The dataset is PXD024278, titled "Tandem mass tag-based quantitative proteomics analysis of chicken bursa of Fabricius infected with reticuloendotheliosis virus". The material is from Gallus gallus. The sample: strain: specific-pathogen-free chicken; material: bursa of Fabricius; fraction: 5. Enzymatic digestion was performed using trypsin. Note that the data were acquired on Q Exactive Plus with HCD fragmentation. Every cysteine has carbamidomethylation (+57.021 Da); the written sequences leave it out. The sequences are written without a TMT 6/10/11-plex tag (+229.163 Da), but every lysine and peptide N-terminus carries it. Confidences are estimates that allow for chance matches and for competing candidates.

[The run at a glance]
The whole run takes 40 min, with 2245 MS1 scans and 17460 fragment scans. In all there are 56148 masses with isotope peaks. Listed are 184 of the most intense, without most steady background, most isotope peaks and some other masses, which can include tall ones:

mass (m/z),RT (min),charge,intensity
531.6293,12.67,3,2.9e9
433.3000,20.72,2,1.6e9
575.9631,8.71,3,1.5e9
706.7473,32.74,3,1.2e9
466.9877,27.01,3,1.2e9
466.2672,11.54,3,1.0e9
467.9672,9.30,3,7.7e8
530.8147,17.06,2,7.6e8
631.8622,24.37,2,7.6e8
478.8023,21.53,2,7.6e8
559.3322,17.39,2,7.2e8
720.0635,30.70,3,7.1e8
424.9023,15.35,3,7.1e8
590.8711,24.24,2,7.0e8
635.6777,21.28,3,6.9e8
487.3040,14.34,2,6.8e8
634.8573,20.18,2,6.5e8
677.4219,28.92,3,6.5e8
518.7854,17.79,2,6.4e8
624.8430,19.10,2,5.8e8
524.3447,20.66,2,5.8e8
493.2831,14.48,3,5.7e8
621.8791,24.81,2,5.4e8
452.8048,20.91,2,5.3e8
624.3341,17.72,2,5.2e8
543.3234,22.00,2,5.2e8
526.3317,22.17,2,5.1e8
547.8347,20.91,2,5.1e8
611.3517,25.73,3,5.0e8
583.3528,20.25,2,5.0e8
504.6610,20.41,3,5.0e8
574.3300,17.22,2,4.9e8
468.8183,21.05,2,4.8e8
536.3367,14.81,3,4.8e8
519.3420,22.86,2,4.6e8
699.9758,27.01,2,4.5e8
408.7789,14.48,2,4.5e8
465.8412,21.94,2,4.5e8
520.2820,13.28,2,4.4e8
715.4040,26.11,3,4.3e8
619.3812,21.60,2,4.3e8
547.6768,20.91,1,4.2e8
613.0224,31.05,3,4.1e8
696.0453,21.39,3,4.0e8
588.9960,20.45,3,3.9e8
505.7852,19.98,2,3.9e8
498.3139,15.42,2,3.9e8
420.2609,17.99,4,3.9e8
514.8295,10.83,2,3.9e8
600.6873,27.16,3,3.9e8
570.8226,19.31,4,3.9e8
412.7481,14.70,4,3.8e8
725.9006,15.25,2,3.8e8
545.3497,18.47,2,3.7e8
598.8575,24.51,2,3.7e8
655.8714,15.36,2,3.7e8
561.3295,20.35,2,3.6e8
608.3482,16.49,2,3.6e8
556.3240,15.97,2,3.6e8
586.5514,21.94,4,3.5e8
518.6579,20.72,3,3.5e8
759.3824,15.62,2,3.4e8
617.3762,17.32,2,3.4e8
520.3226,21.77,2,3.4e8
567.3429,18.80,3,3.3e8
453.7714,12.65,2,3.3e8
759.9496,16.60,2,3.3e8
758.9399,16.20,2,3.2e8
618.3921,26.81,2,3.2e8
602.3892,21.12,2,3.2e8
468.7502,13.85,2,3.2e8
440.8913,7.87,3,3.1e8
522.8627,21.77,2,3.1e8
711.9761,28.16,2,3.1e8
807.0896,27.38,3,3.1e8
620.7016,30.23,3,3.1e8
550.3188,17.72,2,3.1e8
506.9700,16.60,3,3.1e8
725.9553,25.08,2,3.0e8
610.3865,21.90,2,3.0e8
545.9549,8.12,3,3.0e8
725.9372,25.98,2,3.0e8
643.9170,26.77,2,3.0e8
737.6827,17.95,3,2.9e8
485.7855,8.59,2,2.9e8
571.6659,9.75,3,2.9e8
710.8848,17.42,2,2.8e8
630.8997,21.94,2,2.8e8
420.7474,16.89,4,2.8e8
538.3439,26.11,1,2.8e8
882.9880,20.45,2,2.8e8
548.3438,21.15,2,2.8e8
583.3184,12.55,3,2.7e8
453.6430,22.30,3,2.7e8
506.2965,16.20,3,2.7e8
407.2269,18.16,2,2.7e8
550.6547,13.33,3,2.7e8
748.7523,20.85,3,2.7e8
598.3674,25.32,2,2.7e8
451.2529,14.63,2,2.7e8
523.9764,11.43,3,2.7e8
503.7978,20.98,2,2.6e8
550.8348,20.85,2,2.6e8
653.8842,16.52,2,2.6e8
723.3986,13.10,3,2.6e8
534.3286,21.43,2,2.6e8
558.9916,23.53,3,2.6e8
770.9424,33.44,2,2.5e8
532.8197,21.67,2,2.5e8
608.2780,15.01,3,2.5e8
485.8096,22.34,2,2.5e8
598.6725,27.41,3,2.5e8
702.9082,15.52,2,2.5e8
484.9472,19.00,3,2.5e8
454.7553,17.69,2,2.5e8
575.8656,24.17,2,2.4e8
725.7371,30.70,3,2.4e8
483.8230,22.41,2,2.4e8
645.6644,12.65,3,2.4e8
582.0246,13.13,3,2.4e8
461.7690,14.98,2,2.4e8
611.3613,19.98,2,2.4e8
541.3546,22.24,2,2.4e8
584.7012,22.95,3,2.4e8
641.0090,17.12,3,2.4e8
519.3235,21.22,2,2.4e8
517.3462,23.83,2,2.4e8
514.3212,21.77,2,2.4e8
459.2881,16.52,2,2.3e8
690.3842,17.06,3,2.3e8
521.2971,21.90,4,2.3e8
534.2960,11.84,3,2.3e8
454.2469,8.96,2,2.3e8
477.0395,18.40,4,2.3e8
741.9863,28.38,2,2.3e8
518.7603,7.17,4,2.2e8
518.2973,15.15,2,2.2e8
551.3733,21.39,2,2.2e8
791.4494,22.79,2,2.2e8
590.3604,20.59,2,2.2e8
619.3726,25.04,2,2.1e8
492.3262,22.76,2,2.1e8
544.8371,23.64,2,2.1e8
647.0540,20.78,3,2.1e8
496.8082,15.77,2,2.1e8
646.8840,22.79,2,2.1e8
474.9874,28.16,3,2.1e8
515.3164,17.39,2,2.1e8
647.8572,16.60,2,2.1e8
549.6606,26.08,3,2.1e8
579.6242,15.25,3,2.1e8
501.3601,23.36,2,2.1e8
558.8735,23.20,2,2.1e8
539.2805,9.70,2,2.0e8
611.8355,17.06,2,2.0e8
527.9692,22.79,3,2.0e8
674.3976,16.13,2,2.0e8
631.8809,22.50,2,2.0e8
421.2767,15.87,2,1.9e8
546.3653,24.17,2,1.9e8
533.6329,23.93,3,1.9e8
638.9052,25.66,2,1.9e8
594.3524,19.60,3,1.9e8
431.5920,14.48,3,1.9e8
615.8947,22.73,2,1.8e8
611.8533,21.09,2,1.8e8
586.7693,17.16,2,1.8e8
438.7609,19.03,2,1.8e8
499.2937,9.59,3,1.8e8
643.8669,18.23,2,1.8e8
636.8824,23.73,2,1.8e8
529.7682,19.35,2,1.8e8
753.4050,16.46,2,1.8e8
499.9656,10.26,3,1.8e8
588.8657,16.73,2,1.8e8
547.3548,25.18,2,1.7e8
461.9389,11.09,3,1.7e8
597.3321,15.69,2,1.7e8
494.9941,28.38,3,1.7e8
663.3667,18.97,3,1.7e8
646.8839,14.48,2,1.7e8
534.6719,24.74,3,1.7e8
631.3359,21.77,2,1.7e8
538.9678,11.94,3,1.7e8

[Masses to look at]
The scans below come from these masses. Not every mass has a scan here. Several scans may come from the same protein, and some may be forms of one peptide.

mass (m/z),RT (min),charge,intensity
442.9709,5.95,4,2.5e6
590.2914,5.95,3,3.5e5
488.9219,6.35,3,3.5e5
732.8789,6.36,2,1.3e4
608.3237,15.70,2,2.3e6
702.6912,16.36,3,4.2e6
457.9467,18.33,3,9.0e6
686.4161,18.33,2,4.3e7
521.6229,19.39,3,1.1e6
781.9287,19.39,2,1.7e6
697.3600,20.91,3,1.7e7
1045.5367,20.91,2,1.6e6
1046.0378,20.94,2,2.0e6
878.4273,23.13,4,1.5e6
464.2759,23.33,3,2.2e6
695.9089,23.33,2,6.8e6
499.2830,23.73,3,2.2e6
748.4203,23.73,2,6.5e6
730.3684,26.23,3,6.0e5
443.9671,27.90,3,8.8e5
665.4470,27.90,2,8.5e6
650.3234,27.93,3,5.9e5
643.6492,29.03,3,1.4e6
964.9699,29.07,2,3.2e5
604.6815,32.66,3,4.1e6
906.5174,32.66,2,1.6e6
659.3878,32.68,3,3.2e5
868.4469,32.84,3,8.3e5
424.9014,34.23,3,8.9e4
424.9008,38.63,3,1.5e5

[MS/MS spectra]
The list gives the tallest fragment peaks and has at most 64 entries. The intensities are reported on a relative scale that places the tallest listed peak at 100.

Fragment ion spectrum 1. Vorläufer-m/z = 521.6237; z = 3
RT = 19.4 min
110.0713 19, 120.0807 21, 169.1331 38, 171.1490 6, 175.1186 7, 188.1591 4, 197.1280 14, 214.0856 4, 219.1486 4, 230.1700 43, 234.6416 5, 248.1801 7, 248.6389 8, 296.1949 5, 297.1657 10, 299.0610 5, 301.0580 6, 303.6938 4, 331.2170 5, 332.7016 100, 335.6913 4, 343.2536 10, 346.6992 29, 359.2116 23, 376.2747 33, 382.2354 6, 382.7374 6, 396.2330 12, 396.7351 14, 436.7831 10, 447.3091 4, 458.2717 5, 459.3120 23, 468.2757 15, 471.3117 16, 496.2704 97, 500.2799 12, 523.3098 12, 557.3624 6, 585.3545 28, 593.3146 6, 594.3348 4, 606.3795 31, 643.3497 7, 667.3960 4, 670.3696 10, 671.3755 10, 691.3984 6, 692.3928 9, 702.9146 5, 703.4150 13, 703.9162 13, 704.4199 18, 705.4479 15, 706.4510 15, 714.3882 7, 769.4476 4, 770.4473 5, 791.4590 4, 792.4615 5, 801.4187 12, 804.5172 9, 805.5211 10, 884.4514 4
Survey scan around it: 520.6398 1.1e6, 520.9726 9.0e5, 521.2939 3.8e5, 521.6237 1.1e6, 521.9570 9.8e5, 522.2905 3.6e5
Peaks accounted for: 175.1186: y1 +R; 343.2536: b1 +I; 471.3117: b2 +Q; 585.3545: b3 +N; 458.2717: y4-CH4SO; 643.3497: y6-CH4SO; 714.3882: y7-CH4SO; 801.4187: y8-CH4SO; 557.3624: a3; 230.1700: intact tag
Leading candidate: IQNISANASM(ox)LR
Certainty: 0.90

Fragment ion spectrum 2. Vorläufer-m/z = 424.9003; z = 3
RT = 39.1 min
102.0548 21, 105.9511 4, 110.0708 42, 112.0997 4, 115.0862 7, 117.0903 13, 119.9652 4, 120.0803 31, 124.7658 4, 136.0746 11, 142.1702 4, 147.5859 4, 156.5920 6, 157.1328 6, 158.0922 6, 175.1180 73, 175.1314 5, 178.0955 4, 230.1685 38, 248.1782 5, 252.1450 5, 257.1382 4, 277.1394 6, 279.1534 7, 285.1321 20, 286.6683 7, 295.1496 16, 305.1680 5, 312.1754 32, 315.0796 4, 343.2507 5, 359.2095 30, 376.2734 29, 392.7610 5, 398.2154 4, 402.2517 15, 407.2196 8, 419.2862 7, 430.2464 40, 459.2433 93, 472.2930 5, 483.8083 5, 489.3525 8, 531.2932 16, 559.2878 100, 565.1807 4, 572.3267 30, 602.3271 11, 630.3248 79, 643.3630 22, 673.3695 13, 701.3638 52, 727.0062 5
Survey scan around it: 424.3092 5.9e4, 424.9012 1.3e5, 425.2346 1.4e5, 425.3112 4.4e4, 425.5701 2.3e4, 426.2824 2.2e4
Peaks accounted for: 175.1180: y1 +R; 312.1754: y2 +H; 156.5920: y2++; 459.2433: y3 +F; 572.3267: y4 +I; 286.6683: y4++; 643.3630: y5 +A; 359.2095: b1 +E; 430.2464: b2 +A; 559.2878: b3 +E; 630.3248: b4 +A; 701.3638: b5 +A; 158.0922: y1-NH3; 295.1496: y2-NH3; 402.2517: a2; 531.2932: a3; 602.3271: a4; 673.3695: a5; 257.1382: FH-CO internal; 285.1321: FH internal; 398.2154: IFH internal; 102.0548: immonium E; 110.0708: immonium H; 120.0803: immonium F; 230.1685: intact tag
Leading candidate: EAEAAIFHR
Certainty: 0.99

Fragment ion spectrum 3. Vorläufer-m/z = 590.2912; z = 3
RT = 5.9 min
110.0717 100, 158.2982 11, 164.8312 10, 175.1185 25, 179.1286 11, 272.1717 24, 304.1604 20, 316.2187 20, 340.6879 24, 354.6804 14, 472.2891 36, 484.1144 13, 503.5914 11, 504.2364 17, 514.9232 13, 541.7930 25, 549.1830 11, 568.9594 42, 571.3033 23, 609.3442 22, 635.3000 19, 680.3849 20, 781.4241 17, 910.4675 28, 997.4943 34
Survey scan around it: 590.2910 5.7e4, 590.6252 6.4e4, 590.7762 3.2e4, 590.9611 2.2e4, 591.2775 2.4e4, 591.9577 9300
Peaks accounted for: 175.1185: y1 +R; 272.1717: y2 +P; 472.2891: y4 +TV; 609.3442: y5 +H; 680.3849: y6 +A; 781.4241: y7 +T; 910.4675: y8 +E; 997.4943: y9 +S; 635.3000: b4; 571.3033: b4-CH4SO; 316.2187: a1; 568.9594: prec-CH4SO+++; 110.0717: immonium H
Leading candidate: NM(ox)GSHSETAHTVPR
Certainty: 0.99

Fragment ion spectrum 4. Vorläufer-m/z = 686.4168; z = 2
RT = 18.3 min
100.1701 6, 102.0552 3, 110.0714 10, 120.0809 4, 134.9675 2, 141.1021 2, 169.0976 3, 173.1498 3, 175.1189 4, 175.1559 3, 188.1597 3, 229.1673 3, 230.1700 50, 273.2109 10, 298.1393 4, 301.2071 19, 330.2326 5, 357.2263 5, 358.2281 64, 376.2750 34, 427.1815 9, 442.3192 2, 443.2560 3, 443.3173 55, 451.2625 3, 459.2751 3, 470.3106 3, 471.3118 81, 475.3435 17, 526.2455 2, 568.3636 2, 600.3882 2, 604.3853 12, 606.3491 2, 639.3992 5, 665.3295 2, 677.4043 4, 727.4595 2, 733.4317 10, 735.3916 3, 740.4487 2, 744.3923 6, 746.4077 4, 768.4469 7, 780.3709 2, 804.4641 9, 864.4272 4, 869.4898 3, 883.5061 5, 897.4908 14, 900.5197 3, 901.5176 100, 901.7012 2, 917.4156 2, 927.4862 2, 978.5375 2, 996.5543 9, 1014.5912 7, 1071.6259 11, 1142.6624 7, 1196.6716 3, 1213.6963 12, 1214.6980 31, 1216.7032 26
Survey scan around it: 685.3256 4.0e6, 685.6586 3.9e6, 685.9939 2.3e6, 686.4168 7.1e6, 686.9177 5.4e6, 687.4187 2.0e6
Peaks accounted for: 376.2750: y1 +K; 475.3435: y2 +V; 604.3853: y3 +E; 733.4317: y4 +E; 804.4641: y5 +A; 901.5176: y6 +P; 451.2625: y6++; 1071.6259: y8 +GI; 301.2071: b1 +A; 358.2281: b2 +G; 471.3118: b3 +I; 568.3636: b4 +P; 639.3992: b5 +A; 768.4469: b6 +E; 897.4908: b7 +E; 996.5543: b8 +V; 883.5061: y6-H2O; 978.5375: b8-H2O; 273.2109: a1; 330.2326: a2; 443.3173: a3; 740.4487: a6; 869.4898: a7; 677.4043: prec-H2O++; 141.1021: PA-CO internal; 169.0976: PA internal; 298.1393: PAE internal; 427.1815: PAEE internal; 102.0552: immonium E; 230.1700: intact tag
Leading candidate: AGIPAEEVK
Certainty: 0.99

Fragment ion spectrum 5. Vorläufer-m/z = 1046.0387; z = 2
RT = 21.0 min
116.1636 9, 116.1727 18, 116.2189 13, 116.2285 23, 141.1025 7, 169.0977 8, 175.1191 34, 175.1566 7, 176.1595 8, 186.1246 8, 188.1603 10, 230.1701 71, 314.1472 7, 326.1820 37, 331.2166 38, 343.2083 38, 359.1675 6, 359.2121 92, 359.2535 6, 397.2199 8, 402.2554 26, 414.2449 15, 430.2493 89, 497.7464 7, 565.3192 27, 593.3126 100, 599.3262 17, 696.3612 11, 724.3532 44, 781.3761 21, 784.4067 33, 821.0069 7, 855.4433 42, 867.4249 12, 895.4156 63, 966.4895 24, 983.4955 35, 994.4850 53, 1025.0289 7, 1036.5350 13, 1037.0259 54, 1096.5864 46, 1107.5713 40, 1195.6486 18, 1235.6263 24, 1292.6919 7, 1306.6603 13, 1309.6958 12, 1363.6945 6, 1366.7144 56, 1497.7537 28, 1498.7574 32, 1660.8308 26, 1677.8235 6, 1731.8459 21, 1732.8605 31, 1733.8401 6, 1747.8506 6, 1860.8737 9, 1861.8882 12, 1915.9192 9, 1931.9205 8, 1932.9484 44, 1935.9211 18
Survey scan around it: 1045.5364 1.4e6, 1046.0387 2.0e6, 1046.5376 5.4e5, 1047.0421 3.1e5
Peaks accounted for: 175.1191: y1 +R; 343.2083: y3 +PA; 414.2449: y4 +A; 599.3262: y6 +GQ; 784.4067: y8 +GQ; 855.4433: y9 +A; 983.4955: y10 +Q; 1096.5864: y11 +L; 1195.6486: y12 +V; 1309.6958: y13 +N; 1366.7144: y14 +G; 1497.7537: y15 +M; 1660.8308: y16 +Y; 1731.8459: y17 +A; 359.2121: b1 +E; 430.2493: b2 +A; 593.3126: b3 +Y; 724.3532: b4 +M; 781.3761: b5 +G; 895.4156: b6 +N; 994.4850: b7 +V; 1107.5713: b8 +L; 1235.6263: b9 +Q; 1306.6603: b10 +A; 1363.6945: b11 +G; 1747.8506: b15; 326.1820: y3-NH3; 397.2199: y4-NH3; 331.2166: a1; 402.2554: a2; 565.3192: a3; 696.3612: a4; 867.4249: a6; 966.4895: a7; 1036.5350: prec-H2O++; 1037.0259: prec-NH3++; 141.1025: AP-CO internal; 169.0977: AP internal; 314.1472: QGQ internal; 230.1701: intact tag; 1498.7574: y15 isotope; 1732.8605: y17 isotope
Leading candidate: EAYMGNVLQAGQGQAPAR picked at isotope +1
Certainty: 0.99

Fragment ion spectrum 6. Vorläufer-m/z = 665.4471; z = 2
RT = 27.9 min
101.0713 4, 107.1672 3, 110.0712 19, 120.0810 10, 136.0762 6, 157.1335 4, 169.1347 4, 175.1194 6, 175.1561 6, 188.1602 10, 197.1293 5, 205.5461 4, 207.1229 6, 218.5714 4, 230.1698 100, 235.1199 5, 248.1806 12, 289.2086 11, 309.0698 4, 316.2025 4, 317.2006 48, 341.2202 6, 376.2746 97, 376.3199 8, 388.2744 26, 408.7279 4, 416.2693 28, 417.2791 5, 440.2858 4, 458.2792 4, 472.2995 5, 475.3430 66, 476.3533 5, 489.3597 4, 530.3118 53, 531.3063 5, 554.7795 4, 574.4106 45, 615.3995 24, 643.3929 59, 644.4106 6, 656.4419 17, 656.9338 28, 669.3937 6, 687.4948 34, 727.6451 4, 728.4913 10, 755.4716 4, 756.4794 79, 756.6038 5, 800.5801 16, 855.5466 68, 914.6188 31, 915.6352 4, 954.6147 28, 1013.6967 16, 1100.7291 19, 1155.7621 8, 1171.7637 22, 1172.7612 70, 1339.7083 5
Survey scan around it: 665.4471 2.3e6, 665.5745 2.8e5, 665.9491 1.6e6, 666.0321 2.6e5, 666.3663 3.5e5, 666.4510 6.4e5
Peaks accounted for: 376.2746: y1 +K; 475.3430: y2 +V; 574.4106: y3 +V; 687.4948: y4 +L; 800.5801: y5 +L; 914.6188: y6 +N; 1013.6967: y7 +V; 317.2006: b1 +S; 416.2693: b2 +V; 530.3118: b3 +N; 643.3929: b4 +L; 756.4794: b5 +L; 855.5466: b6 +V; 954.6147: b7 +V; 289.2086: a1; 388.2744: a2; 615.3995: a4; 656.4419: prec-H2O++; 656.9338: prec-NH3++; 341.2202: NLL internal; 440.2858: VNLL internal; 230.1698: intact tag
Leading candidate: SVNLLVVK
Certainty: 0.99

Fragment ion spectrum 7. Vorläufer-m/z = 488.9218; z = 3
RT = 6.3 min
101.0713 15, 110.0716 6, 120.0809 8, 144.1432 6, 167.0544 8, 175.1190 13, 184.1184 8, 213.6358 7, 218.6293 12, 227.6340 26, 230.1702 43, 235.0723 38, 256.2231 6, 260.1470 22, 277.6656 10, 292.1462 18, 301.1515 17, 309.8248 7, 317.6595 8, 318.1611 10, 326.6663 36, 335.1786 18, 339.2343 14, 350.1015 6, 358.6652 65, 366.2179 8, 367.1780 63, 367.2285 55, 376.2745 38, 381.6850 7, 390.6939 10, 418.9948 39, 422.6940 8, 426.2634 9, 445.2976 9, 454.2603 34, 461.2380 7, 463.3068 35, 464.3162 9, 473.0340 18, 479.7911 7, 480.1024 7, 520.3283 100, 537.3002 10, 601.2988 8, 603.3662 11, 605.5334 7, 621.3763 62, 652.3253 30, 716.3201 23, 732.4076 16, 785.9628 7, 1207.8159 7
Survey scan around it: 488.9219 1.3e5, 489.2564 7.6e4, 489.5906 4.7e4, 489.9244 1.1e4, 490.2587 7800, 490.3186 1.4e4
Peaks accounted for: 376.2745: y1 +K; 463.3068: y2 +S; 520.3283: y3 +G; 621.3763: y4 +T; 367.2285: b1 +H; 184.1184: b1++; 454.2603: b2 +S; 227.6340: b2++; 601.2988: b3 +M(ox); 301.1515: b3++; 716.3201: b4 +D; 358.6652: b4++; 422.6940: b5++ +Q; 445.2976: y2-H2O; 603.3662: y4-H2O; 732.4076: y5-NH3; 366.2179: y5-H2O++; 218.6293: b2-H2O++; 537.3002: b3-CH4SO; 292.1462: b3-H2O++; 652.3253: b4-CH4SO; 339.2343: a1; 426.2634: a2; 235.0723: SM(ox) internal; 350.1015: SM(ox)D internal; 101.0713: immonium Q; 110.0716: immonium H; 230.1702: intact tag
Leading candidate: HSM(ox)DQTGSK
Certainty: 0.99

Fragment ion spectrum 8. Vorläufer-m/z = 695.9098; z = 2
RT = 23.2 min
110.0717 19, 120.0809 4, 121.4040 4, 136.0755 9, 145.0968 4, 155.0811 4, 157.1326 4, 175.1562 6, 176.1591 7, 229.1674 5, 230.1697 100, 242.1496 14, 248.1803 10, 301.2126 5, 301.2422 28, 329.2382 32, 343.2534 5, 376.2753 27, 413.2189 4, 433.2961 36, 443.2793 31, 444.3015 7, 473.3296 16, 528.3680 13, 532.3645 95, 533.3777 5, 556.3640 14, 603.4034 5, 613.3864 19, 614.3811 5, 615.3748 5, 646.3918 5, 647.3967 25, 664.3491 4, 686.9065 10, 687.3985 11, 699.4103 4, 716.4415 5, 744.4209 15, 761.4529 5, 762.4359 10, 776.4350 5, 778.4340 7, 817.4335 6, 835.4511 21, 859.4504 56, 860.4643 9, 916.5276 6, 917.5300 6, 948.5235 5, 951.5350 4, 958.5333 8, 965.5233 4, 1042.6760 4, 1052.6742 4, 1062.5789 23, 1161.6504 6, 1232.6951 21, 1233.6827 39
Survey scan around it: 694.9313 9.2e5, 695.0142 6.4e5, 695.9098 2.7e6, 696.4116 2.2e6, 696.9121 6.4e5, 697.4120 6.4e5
Peaks accounted for: 376.2753: y1 +K; 433.2961: y2 +G; 532.3645: y3 +V; 647.3967: y4 +N(deam); 778.4340: y5 +M; 835.4511: y6 +G; 1062.5789: y8 +NL; 329.2382: b1 +V; 443.2793: b2 +N; 556.3640: b3 +L; 613.3864: b4 +G; 744.4209: b5 +M; 859.4504: b6 +N(deam); 301.2422: a1; 528.3680: a3; 686.9065: prec-H2O++; 687.3985: prec-NH3++; 230.1697: intact tag
Leading candidate: VNLGMN(deam)VGK
Certainty: 0.99

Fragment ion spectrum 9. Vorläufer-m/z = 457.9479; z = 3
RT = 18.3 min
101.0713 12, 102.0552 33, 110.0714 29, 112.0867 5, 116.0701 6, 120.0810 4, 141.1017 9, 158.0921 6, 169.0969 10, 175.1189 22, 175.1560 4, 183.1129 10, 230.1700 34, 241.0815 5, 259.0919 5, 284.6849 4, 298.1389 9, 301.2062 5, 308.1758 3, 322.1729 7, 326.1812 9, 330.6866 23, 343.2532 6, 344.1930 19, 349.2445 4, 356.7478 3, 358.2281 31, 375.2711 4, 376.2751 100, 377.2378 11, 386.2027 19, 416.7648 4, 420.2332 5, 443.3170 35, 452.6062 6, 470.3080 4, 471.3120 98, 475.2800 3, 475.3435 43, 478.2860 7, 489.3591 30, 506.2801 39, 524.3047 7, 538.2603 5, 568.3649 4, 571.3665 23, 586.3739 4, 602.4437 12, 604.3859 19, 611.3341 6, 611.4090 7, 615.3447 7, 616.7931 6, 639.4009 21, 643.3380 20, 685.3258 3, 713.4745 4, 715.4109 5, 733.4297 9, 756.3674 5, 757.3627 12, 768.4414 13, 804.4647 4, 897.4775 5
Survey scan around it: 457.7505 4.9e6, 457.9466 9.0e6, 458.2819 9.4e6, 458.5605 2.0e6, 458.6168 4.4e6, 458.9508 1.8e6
The same neutral mass as scan 4, at another charge and at about the same time. Recurring here: scan 4's b4, b5, b6, y1, y2, y3, y4 and y5.
Peaks accounted for: 376.2751: y1 +K; 475.3435: y2 +V; 604.3859: y3 +E; 733.4297: y4 +E; 804.4647: y5 +A; 301.2062: b1 +A; 358.2281: b2 +G; 471.3120: b3 +I; 568.3649: b4 +P; 639.4009: b5 +A; 768.4414: b6 +E; 586.3739: y3-H2O; 715.4109: y4-H2O; 443.3170: a3; 611.4090: a5; 141.1017: PA-CO internal; 169.0969: PA internal; 241.0815: EE-H2O internal; 259.0919: EE internal; 298.1389: PAE internal; 102.0552: immonium E; 230.1700: intact tag
Leading candidate: AGIPAEEVK
Certainty: 0.99

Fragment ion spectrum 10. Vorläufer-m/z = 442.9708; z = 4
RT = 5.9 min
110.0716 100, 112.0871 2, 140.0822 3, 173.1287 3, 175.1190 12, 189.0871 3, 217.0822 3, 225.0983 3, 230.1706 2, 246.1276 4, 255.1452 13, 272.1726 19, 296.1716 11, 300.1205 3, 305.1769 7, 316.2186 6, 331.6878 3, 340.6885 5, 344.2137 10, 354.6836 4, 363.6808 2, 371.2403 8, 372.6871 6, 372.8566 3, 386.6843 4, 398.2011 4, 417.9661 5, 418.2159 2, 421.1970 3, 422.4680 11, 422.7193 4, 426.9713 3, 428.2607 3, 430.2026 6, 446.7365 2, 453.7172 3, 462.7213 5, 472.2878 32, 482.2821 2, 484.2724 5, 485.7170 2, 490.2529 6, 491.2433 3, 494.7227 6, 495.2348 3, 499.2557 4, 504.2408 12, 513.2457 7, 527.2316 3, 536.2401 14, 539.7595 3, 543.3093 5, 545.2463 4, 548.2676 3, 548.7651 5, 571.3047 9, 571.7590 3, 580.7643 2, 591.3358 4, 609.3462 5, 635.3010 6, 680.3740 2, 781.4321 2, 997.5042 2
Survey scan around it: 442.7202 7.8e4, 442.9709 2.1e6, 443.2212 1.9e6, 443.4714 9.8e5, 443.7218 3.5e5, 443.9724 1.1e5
The same neutral mass as scan 3, at another charge and at about the same time. Recurring here: scan 3's b4, y1, y2, y4, y5, y7 and y9.
Peaks accounted for: 175.1190: y1 +R; 272.1726: y2 +P; 371.2403: y3 +V; 472.2878: y4 +T; 609.3462: y5 +H; 305.1769: y5++; 781.4321: y7 +TA; 997.5042: y9 +SE; 499.2557: y9++; 344.2137: b1 +N; 491.2433: b2 +M(ox); 548.2676: b3 +G; 635.3010: b4 +S; 386.6843: b5++ +H; 430.2026: b6++ +S; 494.7227: b7++ +E; 545.2463: b8++ +T; 580.7643: b9++ +A; 255.1452: y2-NH3; 591.3358: y5-H2O; 296.1716: y5-H2O++; 331.6878: y6-H2O++; 446.7365: y8-H2O++; 490.2529: y9-H2O++; 484.2724: b3-CH4SO; 571.3047: b4-CH4SO; 421.1970: b6-H2O++; 485.7170: b7-H2O++; 536.2401: b8-H2O++; 571.7590: b9-H2O++; 316.2186: a1; 426.9713: prec-CH4SO++++; 189.0871: SE-CO internal; 217.0822: SE internal; 225.0983: SH internal; 110.0716: immonium H; 112.0871: immonium R-NH3; 230.1706: intact tag
Leading candidate: NM(ox)GSHSETAHTVPR
Certainty: 0.99

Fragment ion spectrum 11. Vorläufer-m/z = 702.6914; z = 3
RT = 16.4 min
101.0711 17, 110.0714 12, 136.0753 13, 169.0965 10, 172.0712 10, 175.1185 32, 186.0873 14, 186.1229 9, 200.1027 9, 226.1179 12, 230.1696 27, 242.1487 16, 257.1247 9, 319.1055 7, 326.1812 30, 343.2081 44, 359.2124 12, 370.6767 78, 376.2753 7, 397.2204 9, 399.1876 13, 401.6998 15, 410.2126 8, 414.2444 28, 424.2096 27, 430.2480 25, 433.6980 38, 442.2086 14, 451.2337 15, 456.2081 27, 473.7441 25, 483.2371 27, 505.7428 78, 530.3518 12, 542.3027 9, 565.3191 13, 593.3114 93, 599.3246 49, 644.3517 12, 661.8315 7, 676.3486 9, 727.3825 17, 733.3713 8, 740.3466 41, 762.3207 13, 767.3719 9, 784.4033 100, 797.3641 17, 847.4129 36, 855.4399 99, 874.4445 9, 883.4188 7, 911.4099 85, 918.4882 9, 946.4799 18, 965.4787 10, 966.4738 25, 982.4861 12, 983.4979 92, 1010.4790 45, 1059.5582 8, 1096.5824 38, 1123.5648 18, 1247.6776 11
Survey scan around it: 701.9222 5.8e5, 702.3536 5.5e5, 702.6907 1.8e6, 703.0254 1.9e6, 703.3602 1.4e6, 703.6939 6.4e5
Peaks accounted for: 175.1185: y1 +R; 343.2081: y3 +PA; 414.2444: y4 +A; 542.3027: y5 +Q; 599.3246: y6 +G; 727.3825: y7 +Q; 784.4033: y8 +G; 855.4399: y9 +A; 983.4979: y10 +Q; 1096.5824: y11 +L; 359.2124: b1 +E; 430.2480: b2 +A; 593.3114: b3 +Y; 740.3466: b4 +M(ox); 797.3641: b5 +G; 911.4099: b6 +N; 1010.4790: b7 +V; 1123.5648: b8 +L; 326.1812: y3-NH3; 397.2204: y4-NH3; 767.3719: y8-NH3; 966.4738: y10-NH3; 676.3486: b4-CH4SO; 733.3713: b5-CH4SO; 847.4129: b6-CH4SO; 946.4799: b7-CH4SO; 1059.5582: b8-CH4SO; 565.3191: a3; 883.4188: a6; 982.4861: a7; 169.0965: AP internal; 172.0712: GN internal; 186.0873: GQ internal; 200.1027: QA internal; 242.1487: LQ internal; 257.1247: QAG internal; 319.1055: M(ox)GN internal; 101.0711: immonium Q; 136.0753: immonium Y; 230.1696: intact tag
Leading candidate: EAYM(ox)GNVLQAGQGQAPAR
Certainty: 0.99

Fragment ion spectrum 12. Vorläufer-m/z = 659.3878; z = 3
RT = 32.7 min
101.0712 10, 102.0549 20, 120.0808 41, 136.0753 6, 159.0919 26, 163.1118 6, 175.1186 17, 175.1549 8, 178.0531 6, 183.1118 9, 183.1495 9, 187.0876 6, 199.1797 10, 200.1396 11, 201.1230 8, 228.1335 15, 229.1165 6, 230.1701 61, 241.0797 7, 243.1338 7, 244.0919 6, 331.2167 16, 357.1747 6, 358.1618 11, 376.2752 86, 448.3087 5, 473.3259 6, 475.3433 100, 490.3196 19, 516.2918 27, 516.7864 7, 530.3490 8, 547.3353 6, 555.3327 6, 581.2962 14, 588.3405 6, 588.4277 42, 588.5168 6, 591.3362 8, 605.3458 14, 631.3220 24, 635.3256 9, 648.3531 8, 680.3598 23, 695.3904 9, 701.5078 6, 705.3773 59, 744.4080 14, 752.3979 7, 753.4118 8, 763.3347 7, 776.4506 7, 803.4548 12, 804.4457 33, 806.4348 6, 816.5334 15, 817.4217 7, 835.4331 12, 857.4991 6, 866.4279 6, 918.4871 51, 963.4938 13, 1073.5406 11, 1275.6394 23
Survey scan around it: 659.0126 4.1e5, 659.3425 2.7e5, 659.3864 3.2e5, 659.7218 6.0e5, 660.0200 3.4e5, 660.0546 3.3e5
Peaks accounted for: 376.2752: y1 +K; 475.3433: y2 +V; 588.4277: y3 +I; 701.5078: y4 +L; 816.5334: y5 +D; 331.2167: b1 +T; 591.3362: b3 +PY; 648.3531: b4 +G; 705.3773: b5 +G; 804.4457: b6 +V; 918.4871: b7 +N; 1275.6394: b10 +LED; 776.4506: a6; 200.1396: NL-CO internal; 201.1230: DL-CO internal; 228.1335: NL internal; 229.1165: DL internal; 243.1338: LE internal; 357.1747: NLE internal; 358.1618: LED internal; 102.0549: immonium E; 136.0753: immonium Y; 230.1701: intact tag
Leading candidate: TPYGGVNLEDLIVK
Certainty: 0.99

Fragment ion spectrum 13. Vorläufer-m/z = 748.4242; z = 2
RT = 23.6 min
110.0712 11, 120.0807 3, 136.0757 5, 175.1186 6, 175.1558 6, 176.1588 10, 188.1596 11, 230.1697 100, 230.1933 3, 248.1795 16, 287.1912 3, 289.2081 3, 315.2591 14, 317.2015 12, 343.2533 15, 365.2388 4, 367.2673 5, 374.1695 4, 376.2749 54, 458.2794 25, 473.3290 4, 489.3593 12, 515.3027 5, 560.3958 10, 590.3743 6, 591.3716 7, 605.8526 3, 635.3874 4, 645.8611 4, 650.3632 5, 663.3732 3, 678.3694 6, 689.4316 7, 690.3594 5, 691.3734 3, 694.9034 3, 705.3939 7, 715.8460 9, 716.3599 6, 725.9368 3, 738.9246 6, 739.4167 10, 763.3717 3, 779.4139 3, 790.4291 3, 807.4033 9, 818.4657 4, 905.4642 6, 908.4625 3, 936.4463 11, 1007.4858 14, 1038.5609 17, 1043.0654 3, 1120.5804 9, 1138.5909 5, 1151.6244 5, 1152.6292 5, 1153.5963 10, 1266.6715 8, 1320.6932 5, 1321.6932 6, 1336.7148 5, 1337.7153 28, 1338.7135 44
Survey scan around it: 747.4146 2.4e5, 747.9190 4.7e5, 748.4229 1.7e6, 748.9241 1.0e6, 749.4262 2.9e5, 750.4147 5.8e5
Peaks accounted for: 376.2749: y1 +K; 489.3593: y2 +L; 560.3958: y3 +A; 689.4316: y4 +E; 1038.5609: y7 +GYE; 1153.5963: y8 +N(deam); 343.2533: b1 +L; 458.2794: b2 +N(deam); 515.3027: b3 +G; 678.3694: b4 +Y; 807.4033: b5 +E; 936.4463: b6 +E; 1007.4858: b7 +A; 1120.5804: b8 +L; 315.2591: a1; 779.4139: a5; 739.4167: prec-H2O++; 136.0757: immonium Y; 230.1697: intact tag
Leading candidate: LN(deam)GYEEALK
Certainty: 0.99

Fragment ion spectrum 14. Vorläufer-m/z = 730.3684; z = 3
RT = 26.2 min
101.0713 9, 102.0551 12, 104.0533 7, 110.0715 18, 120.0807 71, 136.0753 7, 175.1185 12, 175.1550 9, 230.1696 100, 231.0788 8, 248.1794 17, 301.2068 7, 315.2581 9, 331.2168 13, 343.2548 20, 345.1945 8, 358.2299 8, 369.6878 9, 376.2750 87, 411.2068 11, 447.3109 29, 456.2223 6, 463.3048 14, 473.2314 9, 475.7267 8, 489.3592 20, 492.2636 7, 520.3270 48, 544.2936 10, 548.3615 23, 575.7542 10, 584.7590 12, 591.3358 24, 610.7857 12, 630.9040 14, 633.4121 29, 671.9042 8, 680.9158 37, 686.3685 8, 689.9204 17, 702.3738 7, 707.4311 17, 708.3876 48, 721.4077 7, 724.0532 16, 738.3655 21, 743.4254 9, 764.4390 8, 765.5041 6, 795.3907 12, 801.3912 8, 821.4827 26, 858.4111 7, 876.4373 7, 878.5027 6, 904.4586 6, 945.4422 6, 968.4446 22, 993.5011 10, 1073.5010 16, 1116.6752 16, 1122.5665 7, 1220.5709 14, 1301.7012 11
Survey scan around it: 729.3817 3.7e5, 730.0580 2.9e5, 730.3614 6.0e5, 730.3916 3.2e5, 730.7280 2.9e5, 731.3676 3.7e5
Peaks accounted for: 376.2750: y1 +K; 463.3048: y2 +S; 520.3270: y3 +G; 633.4121: y4 +L; 764.4390: y5 +M; 821.4827: y6 +G; 878.5027: y7 +G; 1122.5665: y9 +EN(deam); 345.1945: b1 +D; 492.2636: b2 +F; 591.3358: b3 +V; 738.3655: b4 +M(ox); 968.4446: b6 +TE; 904.4586: b6-CH4SO; 102.0551: immonium E; 104.0533: immonium M; 120.0807: immonium F; 230.1696: intact tag
Leading candidate: DFVM(ox)TEVEN(deam)GGMLGSK
Certainty: 0.90

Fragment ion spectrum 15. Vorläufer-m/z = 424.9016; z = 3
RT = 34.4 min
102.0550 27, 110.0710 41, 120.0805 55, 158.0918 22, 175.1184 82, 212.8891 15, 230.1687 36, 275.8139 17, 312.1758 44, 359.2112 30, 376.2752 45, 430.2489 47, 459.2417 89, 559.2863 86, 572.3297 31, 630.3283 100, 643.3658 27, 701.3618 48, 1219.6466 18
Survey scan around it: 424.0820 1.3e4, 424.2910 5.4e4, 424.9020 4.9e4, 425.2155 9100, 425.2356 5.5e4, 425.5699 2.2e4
Same precursor as scan 2, but 5 min earlier. Shared peaks include that scan's b3, b4, b5, y1, y2, y3, y4 and y5.
Peaks accounted for: 175.1184: y1 +R; 312.1758: y2 +H; 459.2417: y3 +F; 572.3297: y4 +I; 643.3658: y5 +A; 359.2112: b1 +E; 430.2489: b2 +A; 559.2863: b3 +E; 630.3283: b4 +A; 701.3618: b5 +A; 158.0918: y1-NH3; 102.0550: immonium E; 110.0710: immonium H; 120.0805: immonium F; 230.1687: intact tag
Leading candidate: EAEAAIFHR
Certainty: 0.99

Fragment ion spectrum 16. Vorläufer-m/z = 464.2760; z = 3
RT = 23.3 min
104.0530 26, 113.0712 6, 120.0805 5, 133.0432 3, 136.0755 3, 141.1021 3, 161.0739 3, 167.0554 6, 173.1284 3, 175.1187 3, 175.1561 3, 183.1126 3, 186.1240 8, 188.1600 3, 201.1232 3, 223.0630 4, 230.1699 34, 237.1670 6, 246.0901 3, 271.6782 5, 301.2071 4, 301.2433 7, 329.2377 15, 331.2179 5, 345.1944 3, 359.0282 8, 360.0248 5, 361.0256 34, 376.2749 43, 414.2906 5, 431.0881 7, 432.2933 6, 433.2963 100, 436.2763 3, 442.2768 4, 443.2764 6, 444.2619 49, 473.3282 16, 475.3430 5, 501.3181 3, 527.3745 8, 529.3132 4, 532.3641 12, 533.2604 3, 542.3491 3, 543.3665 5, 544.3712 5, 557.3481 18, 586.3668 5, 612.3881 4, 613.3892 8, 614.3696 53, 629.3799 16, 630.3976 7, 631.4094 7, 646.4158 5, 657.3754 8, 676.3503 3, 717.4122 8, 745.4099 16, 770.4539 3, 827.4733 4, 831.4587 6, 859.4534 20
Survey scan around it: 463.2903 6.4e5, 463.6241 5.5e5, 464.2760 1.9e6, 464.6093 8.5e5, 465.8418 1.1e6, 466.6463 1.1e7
The same neutral mass as scan 8, in a different charge state and at about the same time. A modification may sit on another residue here, which would move the fragments between the two sites. Recurring here: that scan's b1, b6, y1, y2 and y3.
Peaks accounted for: 376.2749: y1 +K; 433.2963: y2 +G; 532.3641: y3 +V; 329.2377: b1 +V; 444.2619: b2 +N(deam); 557.3481: b3 +L; 614.3696: b4 +G; 745.4099: b5 +M; 859.4534: b6 +N; 629.3799: y4-NH3; 301.2433: a1; 717.4122: a5; 831.4587: a6; 246.0901: MN internal; 104.0530: immonium M; 230.1699: intact tag
Leading candidate: VN(deam)LGMNVGK
Certainty: 0.99

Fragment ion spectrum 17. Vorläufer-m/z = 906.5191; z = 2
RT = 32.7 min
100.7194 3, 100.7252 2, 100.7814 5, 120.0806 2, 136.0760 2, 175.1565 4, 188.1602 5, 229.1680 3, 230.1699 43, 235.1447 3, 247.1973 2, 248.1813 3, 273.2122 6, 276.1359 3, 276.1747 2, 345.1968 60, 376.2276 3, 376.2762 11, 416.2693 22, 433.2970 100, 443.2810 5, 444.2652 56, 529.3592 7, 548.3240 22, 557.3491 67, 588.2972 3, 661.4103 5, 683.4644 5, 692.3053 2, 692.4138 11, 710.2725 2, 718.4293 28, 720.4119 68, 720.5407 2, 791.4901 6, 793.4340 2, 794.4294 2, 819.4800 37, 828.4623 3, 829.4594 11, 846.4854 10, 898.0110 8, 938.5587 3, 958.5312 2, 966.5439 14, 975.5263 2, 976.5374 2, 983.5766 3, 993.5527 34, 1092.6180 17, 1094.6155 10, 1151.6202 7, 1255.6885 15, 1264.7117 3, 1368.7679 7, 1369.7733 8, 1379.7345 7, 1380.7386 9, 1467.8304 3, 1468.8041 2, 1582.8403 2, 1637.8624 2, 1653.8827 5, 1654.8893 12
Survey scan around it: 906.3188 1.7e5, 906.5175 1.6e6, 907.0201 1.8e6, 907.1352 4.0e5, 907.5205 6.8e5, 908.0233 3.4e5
Peaks accounted for: 376.2762: y1 +K; 433.2970: y2 +G; 548.3240: y3 +D; 661.4103: y4 +I; 718.4293: y5 +G; 846.4854: y6 +Q; 993.5527: y7 +F; 1092.6180: y8 +V; 1255.6885: y9 +Y; 1368.7679: y10 +L; 1467.8304: y11 +V; 345.1968: b1 +D; 444.2652: b2 +V; 557.3491: b3 +L; 720.4119: b4 +Y; 819.4800: b5 +V; 966.5439: b6 +F; 1094.6155: b7 +Q; 1151.6202: b8 +G; 1264.7117: b9 +I; 1379.7345: b10 +D; 829.4594: y6-NH3; 976.5374: y7-NH3; 416.2693: a2; 529.3592: a3; 692.4138: a4; 791.4901: a5; 938.5587: a6; 898.0110: prec-NH3++; 276.1359: FQ internal; 120.0806: immonium F; 136.0760: immonium Y; 230.1699: intact tag; 1369.7733: y10 isotope; 1380.7386: b10 isotope
Leading candidate: DVLYVFQGIDGK
Certainty: 0.99

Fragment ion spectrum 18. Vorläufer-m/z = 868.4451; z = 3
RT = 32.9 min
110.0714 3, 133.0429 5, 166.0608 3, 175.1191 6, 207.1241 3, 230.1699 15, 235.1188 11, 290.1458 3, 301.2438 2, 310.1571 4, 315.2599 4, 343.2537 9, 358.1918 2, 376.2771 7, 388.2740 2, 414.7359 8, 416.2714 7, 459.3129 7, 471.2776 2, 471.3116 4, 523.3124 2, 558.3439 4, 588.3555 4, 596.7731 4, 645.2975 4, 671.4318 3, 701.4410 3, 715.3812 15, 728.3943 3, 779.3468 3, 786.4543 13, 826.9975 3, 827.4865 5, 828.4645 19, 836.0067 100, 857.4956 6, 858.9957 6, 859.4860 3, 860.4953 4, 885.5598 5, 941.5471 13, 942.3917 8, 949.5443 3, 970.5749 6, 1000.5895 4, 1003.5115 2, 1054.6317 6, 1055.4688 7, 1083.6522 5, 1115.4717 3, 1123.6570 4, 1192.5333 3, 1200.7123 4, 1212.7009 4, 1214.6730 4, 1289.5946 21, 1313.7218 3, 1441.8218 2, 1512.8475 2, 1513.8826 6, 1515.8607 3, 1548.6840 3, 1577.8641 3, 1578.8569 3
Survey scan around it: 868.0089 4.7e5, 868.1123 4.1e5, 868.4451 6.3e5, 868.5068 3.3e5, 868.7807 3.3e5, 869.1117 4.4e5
Peaks accounted for: 175.1191: y1 +R; 290.1458: y2 +D; 779.3468: y6; 942.3917: y7 +Y; 1055.4688: y8 +L; 1192.5333: y9 +H; 596.7731: y9++; 1289.5946: y10 +P; 645.2975: y10++; 1548.6840: y12 +CV; 416.2714: b2 +SV; 715.3812: b5 +PSD; 828.4645: b6 +L; 941.5471: b7 +L; 1054.6317: b8 +L; 1214.6730: b9 +C; 1313.7218: b10 +V; 388.2740: a2; 110.0714: immonium H; 133.0429: immonium C(cam); 230.1699: intact tag
Leading candidate: SVPSDLLLCVPHLYSCLEDR picked at isotope +1
Certainty: 0.99

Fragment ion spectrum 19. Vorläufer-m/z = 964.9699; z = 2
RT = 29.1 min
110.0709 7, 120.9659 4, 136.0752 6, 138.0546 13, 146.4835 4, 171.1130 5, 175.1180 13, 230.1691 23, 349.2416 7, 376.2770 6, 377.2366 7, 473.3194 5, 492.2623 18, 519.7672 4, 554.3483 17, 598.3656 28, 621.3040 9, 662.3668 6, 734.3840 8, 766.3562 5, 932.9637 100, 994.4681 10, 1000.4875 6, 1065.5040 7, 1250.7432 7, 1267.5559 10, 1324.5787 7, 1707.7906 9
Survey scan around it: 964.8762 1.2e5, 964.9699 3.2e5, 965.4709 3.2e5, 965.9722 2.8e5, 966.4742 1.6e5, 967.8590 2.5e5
Peaks accounted for: 175.1180: y1 +R; 662.3668: y6; 377.2366: b1 +F; 492.2623: b2 +D; 621.3040: b3 +E; 734.3840: b4 +I; 994.4681: b6 +ME; 1065.5040: b7 +A; 1267.5559: b9 +SD; 1324.5787: b10 +G; 598.3656: y6-CH4SO; 349.2416: a1; 932.9637: prec-CH4SO++; 230.1691: intact tag
Leading candidate: FDEIMEASDGIM(ox)VAR
Certainty: 0.98

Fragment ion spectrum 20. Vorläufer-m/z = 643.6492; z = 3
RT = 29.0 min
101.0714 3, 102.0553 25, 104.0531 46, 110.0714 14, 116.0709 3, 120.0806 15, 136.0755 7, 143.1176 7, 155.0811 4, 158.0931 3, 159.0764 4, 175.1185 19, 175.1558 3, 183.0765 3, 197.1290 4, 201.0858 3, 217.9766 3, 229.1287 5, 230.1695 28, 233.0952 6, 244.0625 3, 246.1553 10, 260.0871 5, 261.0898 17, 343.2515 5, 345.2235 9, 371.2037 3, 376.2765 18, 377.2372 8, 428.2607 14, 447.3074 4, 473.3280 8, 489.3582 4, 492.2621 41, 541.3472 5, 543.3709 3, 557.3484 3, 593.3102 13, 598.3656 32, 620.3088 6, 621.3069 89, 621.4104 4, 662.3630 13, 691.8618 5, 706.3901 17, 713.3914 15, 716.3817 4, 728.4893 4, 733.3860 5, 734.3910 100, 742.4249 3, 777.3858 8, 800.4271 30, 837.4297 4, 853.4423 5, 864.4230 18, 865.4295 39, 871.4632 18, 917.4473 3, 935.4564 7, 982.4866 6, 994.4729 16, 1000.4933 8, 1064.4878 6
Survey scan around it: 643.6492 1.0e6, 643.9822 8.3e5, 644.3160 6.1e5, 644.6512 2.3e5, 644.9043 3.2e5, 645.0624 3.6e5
Same neutral mass as scan 19, at another charge and at about the same time. Recurring here: scan 19's b1, b2, b3, b4, b6, y1 and y6.
Peaks accounted for: 175.1185: y1 +R; 246.1553: y2 +A; 345.2235: y3 +V; 662.3630: y6 +GIM(ox); 777.3858: y7 +D; 864.4230: y8 +S; 935.4564: y9 +A; 377.2372: b1 +F; 492.2621: b2 +D; 621.3069: b3 +E; 734.3910: b4 +I; 865.4295: b5 +M; 994.4729: b6 +E; 158.0931: y1-NH3; 229.1287: y2-NH3; 428.2607: y4-CH4SO; 541.3472: y5-CH4SO; 598.3656: y6-CH4SO; 713.3914: y7-CH4SO; 800.4271: y8-CH4SO; 871.4632: y9-CH4SO; 917.4473: y9-H2O; 716.3817: b4-H2O; 593.3102: a3; 706.3901: a4; 837.4297: a5; 159.0764: AS internal; 183.0765: EA-H2O internal; 201.0858: EA internal; 233.0952: ME-CO internal; 260.0871: SDG internal; 261.0898: ME internal; 102.0553: immonium E; 104.0531: immonium M; 120.0806: immonium F; 230.1695: intact tag
Leading candidate: FDEIMEASDGIM(ox)VAR
Certainty: 0.98

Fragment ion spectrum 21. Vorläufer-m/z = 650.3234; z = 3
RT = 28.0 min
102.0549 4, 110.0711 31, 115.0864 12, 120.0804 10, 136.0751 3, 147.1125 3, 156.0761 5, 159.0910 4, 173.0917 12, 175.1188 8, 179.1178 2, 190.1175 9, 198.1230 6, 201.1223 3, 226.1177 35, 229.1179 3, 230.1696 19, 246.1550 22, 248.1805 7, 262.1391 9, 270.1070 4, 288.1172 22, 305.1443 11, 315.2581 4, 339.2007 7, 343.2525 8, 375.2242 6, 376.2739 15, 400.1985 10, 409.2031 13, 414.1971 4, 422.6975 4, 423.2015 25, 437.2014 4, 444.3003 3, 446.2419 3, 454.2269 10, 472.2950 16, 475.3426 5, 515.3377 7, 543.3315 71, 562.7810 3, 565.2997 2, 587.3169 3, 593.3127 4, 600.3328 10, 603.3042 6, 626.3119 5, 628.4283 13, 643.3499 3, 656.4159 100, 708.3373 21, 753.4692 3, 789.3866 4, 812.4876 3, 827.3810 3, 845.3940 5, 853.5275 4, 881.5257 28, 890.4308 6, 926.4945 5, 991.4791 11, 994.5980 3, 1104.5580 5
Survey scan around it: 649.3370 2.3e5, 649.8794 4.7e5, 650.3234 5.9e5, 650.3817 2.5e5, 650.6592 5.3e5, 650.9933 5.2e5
Peaks accounted for: 175.1188: y1 +R; 246.1550: y2 +A; 603.3042: y5 +LED; 789.3866: y6 +W; 890.4308: y7 +T; 991.4791: y8 +T; 1104.5580: y9 +L; 446.2419: b2 +DT; 593.3127: b3 +F; 708.3373: b4 +N(deam); 845.3940: b5 +H; 423.2015: b5++; 437.2014: y7-NH3++; 827.3810: b5-H2O; 414.1971: b5-H2O++; 102.0549: immonium E; 110.0711: immonium H; 120.0804: immonium F; 159.0910: immonium W; 230.1696: intact tag
Leading candidate: DTFN(deam)HLTTWLEDAR
Certainty: 0.99

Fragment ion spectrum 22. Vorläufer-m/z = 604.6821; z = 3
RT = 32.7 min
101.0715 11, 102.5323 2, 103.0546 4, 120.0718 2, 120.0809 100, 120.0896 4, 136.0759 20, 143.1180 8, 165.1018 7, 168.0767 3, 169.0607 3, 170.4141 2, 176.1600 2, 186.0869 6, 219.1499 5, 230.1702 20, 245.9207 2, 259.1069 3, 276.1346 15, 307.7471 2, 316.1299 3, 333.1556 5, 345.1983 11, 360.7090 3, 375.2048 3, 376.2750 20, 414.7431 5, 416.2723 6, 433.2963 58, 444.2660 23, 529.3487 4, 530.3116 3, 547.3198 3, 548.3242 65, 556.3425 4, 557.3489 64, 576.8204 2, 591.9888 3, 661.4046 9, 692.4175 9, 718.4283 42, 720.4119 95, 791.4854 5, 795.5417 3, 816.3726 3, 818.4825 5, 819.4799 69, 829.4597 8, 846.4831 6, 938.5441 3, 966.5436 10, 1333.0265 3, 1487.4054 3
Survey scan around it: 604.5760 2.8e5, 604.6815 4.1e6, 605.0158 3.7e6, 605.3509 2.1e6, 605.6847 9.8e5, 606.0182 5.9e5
Same neutral mass as scan 17, at another charge and at about the same time. Recurring here: scan 17's b5, b6, y1, y2, y3, y4, y5 and y6.
Peaks accounted for: 376.2750: y1 +K; 433.2963: y2 +G; 548.3242: y3 +D; 661.4046: y4 +I; 718.4283: y5 +G; 846.4831: y6 +Q; 345.1983: b1 +D; 444.2660: b2 +V; 557.3489: b3 +L; 720.4119: b4 +Y; 819.4799: b5 +V; 966.5436: b6 +F; 530.3116: y3-H2O; 829.4597: y6-NH3; 414.7431: y6-H2O++; 416.2723: a2; 529.3487: a3; 692.4175: a4; 791.4854: a5; 186.0869: QG internal; 276.1346: FQ internal; 333.1556: FQG internal; 375.2048: VFQ internal; 101.0715: immonium Q; 120.0809: immonium F; 136.0759: immonium Y; 230.1702: intact tag
Leading candidate: DVLYVFQGIDGK
Certainty: 0.99

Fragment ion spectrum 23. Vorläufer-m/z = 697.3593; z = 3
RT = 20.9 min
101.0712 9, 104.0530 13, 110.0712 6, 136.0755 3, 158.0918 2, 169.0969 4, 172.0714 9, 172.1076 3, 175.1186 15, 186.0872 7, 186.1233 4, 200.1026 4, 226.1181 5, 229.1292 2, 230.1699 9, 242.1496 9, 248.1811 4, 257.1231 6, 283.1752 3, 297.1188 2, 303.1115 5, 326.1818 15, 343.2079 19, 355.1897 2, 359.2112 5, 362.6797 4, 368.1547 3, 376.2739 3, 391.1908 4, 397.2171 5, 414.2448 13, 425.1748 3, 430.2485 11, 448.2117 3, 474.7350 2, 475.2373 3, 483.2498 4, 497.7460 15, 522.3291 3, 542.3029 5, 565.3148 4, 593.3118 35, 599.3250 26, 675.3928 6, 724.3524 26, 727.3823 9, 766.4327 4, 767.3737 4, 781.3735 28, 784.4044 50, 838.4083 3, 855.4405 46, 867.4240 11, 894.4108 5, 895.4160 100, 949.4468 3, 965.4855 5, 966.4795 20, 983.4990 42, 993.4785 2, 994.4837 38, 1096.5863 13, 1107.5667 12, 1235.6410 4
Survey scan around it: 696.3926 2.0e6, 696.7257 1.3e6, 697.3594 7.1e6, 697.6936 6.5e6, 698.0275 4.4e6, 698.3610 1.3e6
Compared with scan 11, the neutral mass is about 16.00 Da lighter. The peaks in common include scan 11's y4, y5, y6, y7, y8, y9, y10 and y11. Moved by the same mass: scan 11's b4 to 724.3524, b5 to 781.3735, b6 to 895.4160, b7 to 994.4837, b8 to 1107.5667.
Peaks accounted for: 175.1186: y1 +R; 343.2079: y3 +PA; 172.1076: y3++; 414.2448: y4 +A; 542.3029: y5 +Q; 599.3250: y6 +G; 727.3823: y7 +Q; 784.4044: y8 +G; 855.4405: y9 +A; 983.4990: y10 +Q; 1096.5863: y11 +L; 359.2112: b1 +E; 430.2485: b2 +A; 593.3118: b3 +Y; 724.3524: b4 +M; 781.3735: b5 +G; 895.4160: b6 +N; 994.4837: b7 +V; 1107.5667: b8 +L; 158.0918: y1-NH3; 229.1292: y2-NH3; 326.1818: y3-NH3; 397.2171: y4-NH3; 767.3737: y8-NH3; 838.4083: y9-NH3; 966.4795: y10-NH3; 565.3148: a3; 867.4240: a6; 169.0969: AP internal; 172.0714: GN internal; 186.0872: GQ internal; 200.1026: QA internal; 242.1496: LQ internal; 257.1231: QAG internal; 303.1115: MGN internal; 101.0712: immonium Q; 104.0530: immonium M; 136.0755: immonium Y; 230.1699: intact tag
Leading candidate: EAYMGNVLQAGQGQAPAR
Certainty: 0.99

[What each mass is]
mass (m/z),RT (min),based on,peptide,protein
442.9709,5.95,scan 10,NM(ox)GSHSETAHTVPR,CKAP5
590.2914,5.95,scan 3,NM(ox)GSHSETAHTVPR,CKAP5
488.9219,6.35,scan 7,HSM(ox)DQTGSK,CKAP5
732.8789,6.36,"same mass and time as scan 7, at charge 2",HSM(ox)DQTGSK,CKAP5
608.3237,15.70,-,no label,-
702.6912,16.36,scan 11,EAYM(ox)GNVLQAGQGQAPAR,ACAT1
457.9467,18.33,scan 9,AGIPAEEVK,ACAT1
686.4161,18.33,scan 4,AGIPAEEVK,ACAT1
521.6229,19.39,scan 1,IQNISANASM(ox)LR,CKAP5
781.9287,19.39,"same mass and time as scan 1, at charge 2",IQNISANASM(ox)LR,CKAP5
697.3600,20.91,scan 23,EAYMGNVLQAGQGQAPAR,ACAT1
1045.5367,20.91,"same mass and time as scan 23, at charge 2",EAYMGNVLQAGQGQAPAR,ACAT1
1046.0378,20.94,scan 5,EAYMGNVLQAGQGQAPAR picked at isotope +1,ACAT1
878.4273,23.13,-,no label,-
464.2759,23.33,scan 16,VN(deam)LGMNVGK,PKM
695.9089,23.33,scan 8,VNLGMN(deam)VGK,PKM
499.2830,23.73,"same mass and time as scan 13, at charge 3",LN(deam)GYEEALK,CKAP5
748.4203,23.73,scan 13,LN(deam)GYEEALK,CKAP5
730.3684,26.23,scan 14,DFVM(ox)TEVEN(deam)GGMLGSK,PKM
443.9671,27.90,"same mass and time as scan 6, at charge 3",SVNLLVVK,CKAP5
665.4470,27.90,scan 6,SVNLLVVK,CKAP5
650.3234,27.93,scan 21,DTFN(deam)HLTTWLEDAR,RAB2A
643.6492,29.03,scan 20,FDEIMEASDGIM(ox)VAR,PKM
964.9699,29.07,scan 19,FDEIMEASDGIM(ox)VAR,PKM
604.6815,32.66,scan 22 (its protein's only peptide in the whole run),DVLYVFQGIDGK,TUBGCP3 (rests on one peptide)
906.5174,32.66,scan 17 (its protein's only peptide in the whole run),DVLYVFQGIDGK,TUBGCP3 (rests on one peptide)
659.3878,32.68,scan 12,TPYGGVNLEDLIVK,ACAT1
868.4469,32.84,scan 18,SVPSDLLLCVPHLYSCLEDR picked at isotope +1,CKAP5
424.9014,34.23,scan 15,EAEAAIFHR,a variant or close relative of PKM
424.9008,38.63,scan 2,EAEAAIFHR,a variant or close relative of PKM

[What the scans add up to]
- Scans 1, 3, 6, 7, 10, 13 and 18: 6 peptides of Cytoskeleton associated protein 5 (CKAP5, A0A3Q2U985). These scans cover residues 25-33, 1010-1029, 1478-1489, 1505-1518, 1703-1710 and 1836-1844 of its 2073 residues.
- Scans 2, 8, 14, 15, 16, 19 and 20: 4 peptides of Pyruvate kinase PKM (PKM, P00548) or of its close relatives.
- Scans 4, 5, 9, 11, 12 and 23: 3 peptides of acetyl-CoA C-acetyltransferase (ACAT1, A0A8V0XE68). These scans cover residues 73-99 and 162-175 of its 421 residues.